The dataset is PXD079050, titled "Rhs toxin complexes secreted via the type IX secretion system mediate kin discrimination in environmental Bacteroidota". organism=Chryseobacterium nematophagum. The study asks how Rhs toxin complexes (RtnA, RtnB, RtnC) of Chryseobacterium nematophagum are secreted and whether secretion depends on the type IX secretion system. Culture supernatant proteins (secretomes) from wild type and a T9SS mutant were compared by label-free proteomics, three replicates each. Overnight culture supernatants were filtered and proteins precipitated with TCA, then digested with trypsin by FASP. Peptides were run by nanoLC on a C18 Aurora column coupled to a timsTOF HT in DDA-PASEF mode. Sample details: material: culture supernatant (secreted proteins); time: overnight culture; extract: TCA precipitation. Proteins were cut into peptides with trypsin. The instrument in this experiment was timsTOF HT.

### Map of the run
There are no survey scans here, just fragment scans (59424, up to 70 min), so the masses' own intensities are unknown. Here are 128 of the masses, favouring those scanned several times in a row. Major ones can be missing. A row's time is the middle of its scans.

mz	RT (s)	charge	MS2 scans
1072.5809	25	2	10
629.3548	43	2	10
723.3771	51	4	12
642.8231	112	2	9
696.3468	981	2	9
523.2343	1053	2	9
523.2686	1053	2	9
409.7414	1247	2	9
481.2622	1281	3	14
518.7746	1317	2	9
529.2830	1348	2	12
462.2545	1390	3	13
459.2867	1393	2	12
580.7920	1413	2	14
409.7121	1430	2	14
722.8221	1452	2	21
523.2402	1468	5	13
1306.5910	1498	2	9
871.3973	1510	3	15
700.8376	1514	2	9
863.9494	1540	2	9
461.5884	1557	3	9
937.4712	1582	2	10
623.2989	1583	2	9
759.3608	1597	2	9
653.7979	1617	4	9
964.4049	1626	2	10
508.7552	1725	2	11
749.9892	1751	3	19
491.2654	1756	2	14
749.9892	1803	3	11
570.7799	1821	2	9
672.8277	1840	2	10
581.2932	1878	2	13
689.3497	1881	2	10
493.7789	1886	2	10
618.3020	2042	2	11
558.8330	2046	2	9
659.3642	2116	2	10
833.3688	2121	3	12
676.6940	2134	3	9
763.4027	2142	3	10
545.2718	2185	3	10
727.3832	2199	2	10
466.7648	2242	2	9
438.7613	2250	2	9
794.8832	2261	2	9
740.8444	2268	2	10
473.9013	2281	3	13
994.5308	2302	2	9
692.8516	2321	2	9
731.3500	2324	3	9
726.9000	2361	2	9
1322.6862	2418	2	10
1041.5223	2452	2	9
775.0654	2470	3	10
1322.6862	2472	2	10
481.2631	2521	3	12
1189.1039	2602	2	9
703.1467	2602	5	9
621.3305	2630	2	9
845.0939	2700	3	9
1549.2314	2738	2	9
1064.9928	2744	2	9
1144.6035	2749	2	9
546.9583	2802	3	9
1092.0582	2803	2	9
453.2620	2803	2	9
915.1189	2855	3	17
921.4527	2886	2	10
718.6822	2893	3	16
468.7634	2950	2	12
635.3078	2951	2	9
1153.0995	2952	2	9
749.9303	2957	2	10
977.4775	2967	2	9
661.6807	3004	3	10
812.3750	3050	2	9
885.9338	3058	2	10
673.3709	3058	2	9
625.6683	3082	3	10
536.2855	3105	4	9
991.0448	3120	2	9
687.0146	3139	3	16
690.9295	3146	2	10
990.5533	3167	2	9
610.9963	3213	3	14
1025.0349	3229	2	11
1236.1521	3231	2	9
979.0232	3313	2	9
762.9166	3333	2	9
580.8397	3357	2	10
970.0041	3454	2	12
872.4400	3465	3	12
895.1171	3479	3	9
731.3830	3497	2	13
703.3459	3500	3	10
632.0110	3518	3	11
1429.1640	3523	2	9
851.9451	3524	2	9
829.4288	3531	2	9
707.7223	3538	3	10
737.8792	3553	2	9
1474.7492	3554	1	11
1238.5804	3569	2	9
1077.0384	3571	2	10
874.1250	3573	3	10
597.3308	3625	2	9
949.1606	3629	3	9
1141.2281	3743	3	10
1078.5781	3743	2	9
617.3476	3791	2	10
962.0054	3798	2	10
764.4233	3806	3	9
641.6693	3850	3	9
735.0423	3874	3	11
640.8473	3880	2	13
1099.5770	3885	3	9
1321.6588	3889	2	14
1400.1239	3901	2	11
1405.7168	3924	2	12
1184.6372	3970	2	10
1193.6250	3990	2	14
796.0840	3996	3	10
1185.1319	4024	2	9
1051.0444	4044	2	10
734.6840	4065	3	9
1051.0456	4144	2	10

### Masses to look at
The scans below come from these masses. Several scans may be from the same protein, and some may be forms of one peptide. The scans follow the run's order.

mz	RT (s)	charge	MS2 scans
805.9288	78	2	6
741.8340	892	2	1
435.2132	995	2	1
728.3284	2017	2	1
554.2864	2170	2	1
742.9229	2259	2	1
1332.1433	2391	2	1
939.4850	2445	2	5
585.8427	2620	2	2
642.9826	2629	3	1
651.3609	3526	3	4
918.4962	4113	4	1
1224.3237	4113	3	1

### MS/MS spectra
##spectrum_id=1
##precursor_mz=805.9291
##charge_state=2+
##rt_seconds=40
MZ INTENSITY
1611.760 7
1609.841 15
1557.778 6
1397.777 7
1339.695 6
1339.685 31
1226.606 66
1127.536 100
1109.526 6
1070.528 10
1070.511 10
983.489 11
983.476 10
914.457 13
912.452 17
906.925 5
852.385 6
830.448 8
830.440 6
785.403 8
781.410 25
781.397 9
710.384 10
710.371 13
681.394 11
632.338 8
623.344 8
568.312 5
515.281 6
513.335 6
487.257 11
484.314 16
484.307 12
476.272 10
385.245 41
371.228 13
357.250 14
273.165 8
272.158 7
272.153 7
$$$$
Candidates, best first: {"SALIVGSAMASFTVEK": "99%"}
Source protein: Sugar kinase (D1631_14410, A0A3M7TIB9)
Peak assignments: y11 at 1127.536, y12 at 1226.606, b4 at 385.245, y7 at 781.410, y8 at 912.452, b5 at 484.314, a4 at 357.250, y6 at 710.371, b8-H2O at 681.394, y9 at 983.489, y10 at 1070.511, y4 at 476.272, y5 at 623.344, b3 at 272.158, y11-H2O at 1109.526, y13 at 1339.695, b9 at 830.440

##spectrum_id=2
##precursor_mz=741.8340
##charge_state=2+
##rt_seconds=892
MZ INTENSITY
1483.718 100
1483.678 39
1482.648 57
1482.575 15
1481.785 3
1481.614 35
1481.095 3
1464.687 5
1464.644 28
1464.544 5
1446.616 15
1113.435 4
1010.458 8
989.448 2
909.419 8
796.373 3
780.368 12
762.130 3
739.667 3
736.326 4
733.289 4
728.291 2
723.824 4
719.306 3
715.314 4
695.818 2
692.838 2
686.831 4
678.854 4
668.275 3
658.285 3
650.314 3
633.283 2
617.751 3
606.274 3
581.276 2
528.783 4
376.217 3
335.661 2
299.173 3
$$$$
Candidates, best first: {"QENTTESTSETQK": "90%"}
Source protein: Hemin ABC transporter substrate-binding protein (D1632_13135, A0A3M7L7H0)
Peak assignments: prec at 1482.648, y7 at 780.368, y8 at 909.419, y9 at 1010.458, y3 at 376.217

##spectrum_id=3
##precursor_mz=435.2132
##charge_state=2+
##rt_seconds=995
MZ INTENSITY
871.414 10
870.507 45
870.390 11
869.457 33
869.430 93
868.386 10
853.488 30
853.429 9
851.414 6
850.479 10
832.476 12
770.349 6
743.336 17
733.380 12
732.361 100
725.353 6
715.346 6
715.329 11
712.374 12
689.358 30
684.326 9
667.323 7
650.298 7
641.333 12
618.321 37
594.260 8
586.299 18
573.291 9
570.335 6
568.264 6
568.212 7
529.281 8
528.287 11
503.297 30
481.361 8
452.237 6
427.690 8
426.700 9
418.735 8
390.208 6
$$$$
Candidates, best first: {"HNDLNTR": "99%"}
Source protein: Sugar kinase (D1631_14410, A0A3M7TIB9)
Peak assignments: y6 at 732.361, y5 at 618.321, y4 at 503.297, y6-NH3 at 715.329, prec-NH3++ at 426.700, b5 at 594.260, y3 at 390.208

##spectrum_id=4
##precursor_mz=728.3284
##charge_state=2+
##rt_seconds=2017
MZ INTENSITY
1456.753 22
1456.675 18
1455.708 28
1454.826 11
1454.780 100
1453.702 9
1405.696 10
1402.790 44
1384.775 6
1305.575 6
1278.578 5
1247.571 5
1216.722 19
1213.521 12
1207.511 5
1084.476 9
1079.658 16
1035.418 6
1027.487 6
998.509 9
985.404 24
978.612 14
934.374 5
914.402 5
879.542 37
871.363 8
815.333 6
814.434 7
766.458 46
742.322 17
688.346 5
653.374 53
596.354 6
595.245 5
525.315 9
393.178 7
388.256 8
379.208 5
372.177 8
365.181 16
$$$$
Candidates, best first: {"IEEVNESDMFSR": "90%"}
Source protein: Sugar kinase (D1631_14410, A0A3M7TIB9)
Peak assignments: y8 at 985.404, y6 at 742.322, y10 at 1213.521, y9 at 1084.476, y7 at 871.363, b3 at 372.177

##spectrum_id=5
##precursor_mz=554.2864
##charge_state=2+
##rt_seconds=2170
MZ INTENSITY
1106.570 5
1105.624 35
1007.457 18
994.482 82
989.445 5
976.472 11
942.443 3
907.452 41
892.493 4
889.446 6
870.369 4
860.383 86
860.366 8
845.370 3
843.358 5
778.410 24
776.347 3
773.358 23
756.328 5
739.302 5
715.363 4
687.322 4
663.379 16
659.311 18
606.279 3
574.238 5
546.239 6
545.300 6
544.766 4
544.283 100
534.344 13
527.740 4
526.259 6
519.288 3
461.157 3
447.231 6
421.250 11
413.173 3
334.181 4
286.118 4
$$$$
Candidates, best first: {"ISEDEIFVR": "99%"}
Source protein: Diaminopimelate epimerase (dapF, A0A3M7LE80)
Peak assignments: y8 at 994.482, y7 at 907.452, y6 at 778.410, y5 at 663.379, y4 at 534.344, y8-H2O at 976.472, y3 at 421.250, y7-H2O at 889.446, a5 at 546.239, b5 at 574.238, b6 at 687.322

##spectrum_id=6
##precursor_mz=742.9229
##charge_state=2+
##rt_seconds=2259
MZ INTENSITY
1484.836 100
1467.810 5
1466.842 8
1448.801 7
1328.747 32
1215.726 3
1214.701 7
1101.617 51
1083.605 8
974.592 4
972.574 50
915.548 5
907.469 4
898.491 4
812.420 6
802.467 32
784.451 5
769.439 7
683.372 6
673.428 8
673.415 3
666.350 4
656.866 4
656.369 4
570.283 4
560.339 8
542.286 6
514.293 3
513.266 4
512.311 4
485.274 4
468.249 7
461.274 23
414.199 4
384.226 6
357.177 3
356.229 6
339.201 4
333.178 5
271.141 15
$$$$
Candidates, best first: {"GVNIEGIEIVKEGK": "99%"}
Source protein: Sugar kinase (D1631_14410, A0A3M7TIB9)
Peak assignments: prec at 1484.836, y10 at 1101.617, y9 at 972.574, y7 at 802.467, y12 at 1328.747, y4 at 461.274, b3 at 271.141, y5 at 560.339, y6 at 673.428, y10-H2O at 1083.605, y11 at 1214.701, b8 at 812.420, a4 at 356.229, b7 at 683.372, b4 at 384.226, y3 at 333.178, y8 at 915.548, y7-H2O at 784.451, y12-NH3++ isotope at 656.866, NIEG internal at 414.199, a5 at 485.274, b6 at 570.283, b5 at 513.266, y12-NH3++ at 656.369, b7-NH3 at 666.350, NIE internal at 357.177

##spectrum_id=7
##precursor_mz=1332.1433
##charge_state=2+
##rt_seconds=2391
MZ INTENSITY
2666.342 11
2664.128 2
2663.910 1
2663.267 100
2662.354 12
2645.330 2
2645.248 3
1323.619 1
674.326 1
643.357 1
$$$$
Candidates, best first: {"MINVDTISNDGSDSVLNTGSPHYVK": "60%"}
Source protein: Diaminopimelate epimerase (dapF, A0A3M7LE80), if the peptide is right
Peak assignments: prec at 2663.267, prec-NH3++ at 1323.619, y5 at 643.357, b6 at 674.326

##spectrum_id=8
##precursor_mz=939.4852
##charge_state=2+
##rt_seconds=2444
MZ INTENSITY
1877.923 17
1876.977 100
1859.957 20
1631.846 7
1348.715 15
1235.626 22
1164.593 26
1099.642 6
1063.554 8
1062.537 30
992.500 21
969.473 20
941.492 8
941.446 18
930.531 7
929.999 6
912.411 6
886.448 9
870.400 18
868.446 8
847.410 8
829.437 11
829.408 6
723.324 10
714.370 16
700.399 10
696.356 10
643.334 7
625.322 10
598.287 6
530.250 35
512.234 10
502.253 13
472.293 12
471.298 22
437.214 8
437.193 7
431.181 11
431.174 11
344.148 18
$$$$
Candidates, best first: {"SVDEVLATAYETQPQVK": "99%"}
Source protein: TolC family protein (D1632_02390, A0A3M7LDM5)
Peak assignments: b5 at 530.250, y10 at 1164.593, y11 at 1235.626, y4 at 471.298, y8 at 992.500, VDE internal at 344.148, b7 at 714.370, y12 at 1348.715, a5 at 502.253, y7 at 829.437, b4 at 431.174, b6-H2O at 625.322, y6 at 700.399, b5-H2O at 512.234, b7-H2O at 696.356, b9 at 886.448, b9-H2O at 868.446, y9 at 1063.554, b6 at 643.334

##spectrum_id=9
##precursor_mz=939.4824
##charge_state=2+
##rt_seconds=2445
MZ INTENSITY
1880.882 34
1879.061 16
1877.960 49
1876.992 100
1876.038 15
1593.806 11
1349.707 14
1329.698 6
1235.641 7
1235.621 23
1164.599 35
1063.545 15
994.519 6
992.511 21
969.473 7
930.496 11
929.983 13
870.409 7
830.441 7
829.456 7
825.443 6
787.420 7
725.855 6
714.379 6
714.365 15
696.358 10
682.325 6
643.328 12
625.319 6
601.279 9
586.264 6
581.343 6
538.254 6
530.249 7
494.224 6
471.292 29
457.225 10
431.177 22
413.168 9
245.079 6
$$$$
Same precursor as scan 8 and at about the same time. Shared peaks include scan 8's b6, b7, y4, y7, y8, y9, y10 and y11.
Candidates, best first: {"SVDEVLATAYETQPQVK": "99%"}
Source protein: TolC family protein (D1632_02390, A0A3M7LDM5)
Peak assignments: prec at 1877.960, y10 at 1164.599, y4 at 471.292, y11 at 1235.621, b4 at 431.177, y8 at 992.511, y9 at 1063.545, b7 at 714.365, b6 at 643.328, b7-H2O at 696.358, b4-H2O at 413.168, b5 at 530.249, y7 at 829.456, b6-H2O at 625.319

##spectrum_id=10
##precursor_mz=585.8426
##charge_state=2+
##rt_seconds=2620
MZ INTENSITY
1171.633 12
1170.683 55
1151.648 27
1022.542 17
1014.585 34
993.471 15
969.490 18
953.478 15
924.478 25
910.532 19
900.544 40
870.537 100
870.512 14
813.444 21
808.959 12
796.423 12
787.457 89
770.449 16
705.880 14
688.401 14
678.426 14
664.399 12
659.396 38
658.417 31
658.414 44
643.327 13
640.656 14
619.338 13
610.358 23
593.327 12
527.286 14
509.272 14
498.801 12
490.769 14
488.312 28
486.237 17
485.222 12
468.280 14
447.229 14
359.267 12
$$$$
Relative to scan 6, this peptide measures about 314.16 Da lighter. Moved by the same mass: that scan's y6 to 359.267 (y3 here), y7 to 488.312 (y4 here), y9 to 658.414 (y6 here), y10 to 787.457 (y7 here), y11 to 900.544 (y8 here).
Candidates, best first: {"GVNIEGIEIVK": "99%"}
Source protein: Sugar kinase (D1631_14410, A0A3M7TIB9)
Peak assignments: y7 at 787.457, prec at 1170.683, y6 at 658.414, y8 at 900.544, y9 at 1014.585, y4 at 488.312, y3 at 359.267

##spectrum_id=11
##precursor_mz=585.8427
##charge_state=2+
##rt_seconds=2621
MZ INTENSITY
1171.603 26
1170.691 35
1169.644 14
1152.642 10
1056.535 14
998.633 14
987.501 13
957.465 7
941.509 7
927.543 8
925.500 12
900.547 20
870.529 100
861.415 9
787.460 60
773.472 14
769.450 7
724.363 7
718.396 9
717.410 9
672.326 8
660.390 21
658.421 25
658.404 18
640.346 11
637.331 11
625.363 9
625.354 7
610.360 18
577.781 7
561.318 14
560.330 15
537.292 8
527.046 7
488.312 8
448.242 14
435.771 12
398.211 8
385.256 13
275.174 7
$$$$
Same precursor as scan 10 and at about the same time. Shared peaks include that scan's y4, y6, y7 and y8.
Candidates, best first: {"GVNIEGIEIVK": "99%"}
Source protein: Sugar kinase (D1631_14410, A0A3M7TIB9)
Peak assignments: y7 at 787.460, y6 at 658.421, y8 at 900.547, b9 at 925.500, y4 at 488.312, y7-H2O at 769.450

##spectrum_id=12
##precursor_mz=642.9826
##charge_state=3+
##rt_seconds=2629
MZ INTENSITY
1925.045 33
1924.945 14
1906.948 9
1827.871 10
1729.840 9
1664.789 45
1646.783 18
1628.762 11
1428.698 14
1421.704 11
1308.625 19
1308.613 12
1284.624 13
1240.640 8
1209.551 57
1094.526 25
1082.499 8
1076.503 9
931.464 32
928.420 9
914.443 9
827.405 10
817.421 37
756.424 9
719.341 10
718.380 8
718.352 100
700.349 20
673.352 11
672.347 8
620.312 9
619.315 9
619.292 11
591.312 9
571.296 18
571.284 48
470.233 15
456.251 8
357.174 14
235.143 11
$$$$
Candidates, best first: {"YVENLVDYNVFTEGHK": "99%"}
Source protein: Diaminopimelate epimerase (dapF, A0A3M7LE80)
Peak assignments: y6 at 718.352, y10 at 1209.551, y5 at 571.284, y14 at 1664.789, y7 at 817.421, y8 at 931.464, y9 at 1094.526, y11 at 1308.625, y14-H2O at 1646.783, y4 at 470.233, ENL internal at 357.174, y12 at 1421.704, a2 at 235.143, y8-NH3 at 914.443, a5 at 591.312, b5 at 619.315, b6 at 718.380

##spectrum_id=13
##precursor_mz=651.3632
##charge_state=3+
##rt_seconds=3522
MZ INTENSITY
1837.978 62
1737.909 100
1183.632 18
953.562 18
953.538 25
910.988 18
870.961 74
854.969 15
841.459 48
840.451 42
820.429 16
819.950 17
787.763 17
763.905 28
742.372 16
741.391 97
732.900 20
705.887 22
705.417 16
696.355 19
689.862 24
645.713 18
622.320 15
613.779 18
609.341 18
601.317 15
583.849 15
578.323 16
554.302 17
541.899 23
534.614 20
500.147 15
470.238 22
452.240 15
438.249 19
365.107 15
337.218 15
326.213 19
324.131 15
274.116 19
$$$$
Candidates, best first: {"IVTLN[+0.9840]GGITEIVSALGHEK": "85%"}
Source protein: Hemin ABC transporter substrate-binding protein (D1632_13135, A0A3M7L7H0)
Peak assignments: y7 at 741.391, y8 at 840.451, y9 at 953.538, y4 at 470.238, y14++ at 705.887, y18-H2O++ at 910.988, y11 at 1183.632, y16++ at 819.950, GHE internal at 324.131

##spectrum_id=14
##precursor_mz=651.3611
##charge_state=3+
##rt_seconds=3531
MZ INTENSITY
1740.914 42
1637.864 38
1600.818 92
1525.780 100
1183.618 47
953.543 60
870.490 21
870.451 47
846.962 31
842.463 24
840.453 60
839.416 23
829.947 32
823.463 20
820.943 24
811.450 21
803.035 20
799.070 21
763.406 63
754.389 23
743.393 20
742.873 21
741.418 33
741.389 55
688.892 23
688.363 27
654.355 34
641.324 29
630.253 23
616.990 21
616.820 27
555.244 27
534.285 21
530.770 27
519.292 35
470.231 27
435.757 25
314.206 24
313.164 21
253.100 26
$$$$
The same precursor as scan 13 and at about the same time. Shared peaks include that scan's y4, y7, y8, y9 and y11.
Candidates, best first: {"IVTLN[+0.9840]GGITEIVSALGHEK": "95%"}
Source protein: Hemin ABC transporter substrate-binding protein (D1632_13135, A0A3M7L7H0)
Peak assignments: y15 at 1525.780, y15++ at 763.406, y9 at 953.543, y8 at 840.453, y7 at 741.389, y11 at 1183.618, y17++ at 870.451, y6 at 654.355, b17-H2O++ at 829.947, y4 at 470.231, b3 at 314.206, y15-H2O++ at 754.389, b9 at 870.490

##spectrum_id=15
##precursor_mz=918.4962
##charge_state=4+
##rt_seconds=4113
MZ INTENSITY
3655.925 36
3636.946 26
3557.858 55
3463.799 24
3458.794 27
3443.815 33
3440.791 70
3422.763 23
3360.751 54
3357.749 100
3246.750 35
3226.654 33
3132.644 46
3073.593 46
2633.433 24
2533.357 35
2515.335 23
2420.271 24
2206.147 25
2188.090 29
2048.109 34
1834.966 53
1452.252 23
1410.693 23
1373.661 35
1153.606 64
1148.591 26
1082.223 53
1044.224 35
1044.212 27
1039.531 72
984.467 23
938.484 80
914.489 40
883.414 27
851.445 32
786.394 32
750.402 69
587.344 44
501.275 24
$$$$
Candidates, best first: {"IVTLNGGITEIVSALGHEKDIVGTDVTSTYPETLK": "90%"}
Source protein: Hemin ABC transporter substrate-binding protein (D1632_13135, A0A3M7L7H0)
Peak assignments: y32 at 3357.749, y8 at 938.484, y9 at 1039.531, y33-H2O at 3440.791, y6 at 750.402, y33+++ at 1153.606, y34 at 3557.858, y31+++ at 1082.223, y29 at 3073.593, y5 at 587.344, b25 at 2533.357, b20 at 2048.109, y31-H2O at 3226.654, y7 at 851.445, y33 at 3458.794, y30+++ at 1044.212, y27++ at 1452.252, b25-H2O at 2515.335

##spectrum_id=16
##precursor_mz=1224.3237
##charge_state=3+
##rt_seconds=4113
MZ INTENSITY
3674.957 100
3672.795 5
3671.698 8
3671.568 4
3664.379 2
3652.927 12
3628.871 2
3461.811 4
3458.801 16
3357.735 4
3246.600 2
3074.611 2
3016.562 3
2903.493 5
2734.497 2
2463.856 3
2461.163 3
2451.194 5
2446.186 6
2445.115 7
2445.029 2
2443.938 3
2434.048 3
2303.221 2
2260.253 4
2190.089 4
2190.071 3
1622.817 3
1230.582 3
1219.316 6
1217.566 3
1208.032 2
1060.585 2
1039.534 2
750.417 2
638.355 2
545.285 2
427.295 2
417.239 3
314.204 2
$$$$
Same neutral mass as scan 15, in a different charge state and at about the same time. Shared peaks include scan 15's y6, y9, y32 and y33.
Candidates, best first: {"IVTLNGGITEIVSALGHEKDIVGTDVTSTYPETLK": "90%"}
Source protein: Hemin ABC transporter substrate-binding protein (D1632_13135, A0A3M7L7H0)
Peak assignments: y33 at 3458.801, y27 at 2903.493, b22 at 2260.253, y20 at 2190.089, y32 at 3357.735, y31++ at 1622.817, y28 at 3016.562, b4 at 427.295, y9 at 1039.534, y21 at 2303.221, b3 at 314.204, y6 at 750.417, b7-NH3 at 638.355

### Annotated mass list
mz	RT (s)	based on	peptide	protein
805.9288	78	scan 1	SALIVGSAMASFTVEK	Sugar kinase (A0A3M7TIB9)
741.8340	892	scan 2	QENTTESTSETQK	Hemin ABC transporter substrate-binding protein (A0A3M7L7H0)
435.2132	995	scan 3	HNDLNTR	Sugar kinase (A0A3M7TIB9)
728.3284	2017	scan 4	IEEVNESDMFSR	Sugar kinase (A0A3M7TIB9)
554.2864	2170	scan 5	ISEDEIFVR	dapF
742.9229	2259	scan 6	GVNIEGIEIVKEGK	Sugar kinase (A0A3M7TIB9)
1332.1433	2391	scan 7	MINVDTISNDGSDSVLNTGSPHYVK (uncertain)	dapF, if the peptide is right
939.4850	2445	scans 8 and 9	SVDEVLATAYETQPQVK	TolC family protein (A0A3M7LDM5)
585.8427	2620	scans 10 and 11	GVNIEGIEIVK	Sugar kinase (A0A3M7TIB9)
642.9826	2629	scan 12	YVENLVDYNVFTEGHK	dapF
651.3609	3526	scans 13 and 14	IVTLN[+0.9840]GGITEIVSALGHEK	Hemin ABC transporter substrate-binding protein (A0A3M7L7H0)
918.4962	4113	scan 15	IVTLNGGITEIVSALGHEKDIVGTDVTSTYPETLK	Hemin ABC transporter substrate-binding protein (A0A3M7L7H0)
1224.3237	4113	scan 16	IVTLNGGITEIVSALGHEKDIVGTDVTSTYPETLK	Hemin ABC transporter substrate-binding protein (A0A3M7L7H0)

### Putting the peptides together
- Scans 1, 3, 4, 6, 10 and 11: 5 peptides of Sugar kinase (D1631_14410, A0A3M7TIB9). These scans cover residues 65-78, 87-93, 260-275 and 281-292 of its 307 residues.
- Scans 2, 13, 14, 15 and 16: 3 peptides of Hemin ABC transporter substrate-binding protein (D1632_13135, A0A3M7L7H0). These scans cover residues 25-37 and 42-76 of its 292 residues.
- Scans 5 and 12: 2 peptides of Diaminopimelate epimerase (dapF, A0A3M7LE80). These scans cover residues 139-154 and 174-182 of its 255 residues. Scan 7 may belong here too.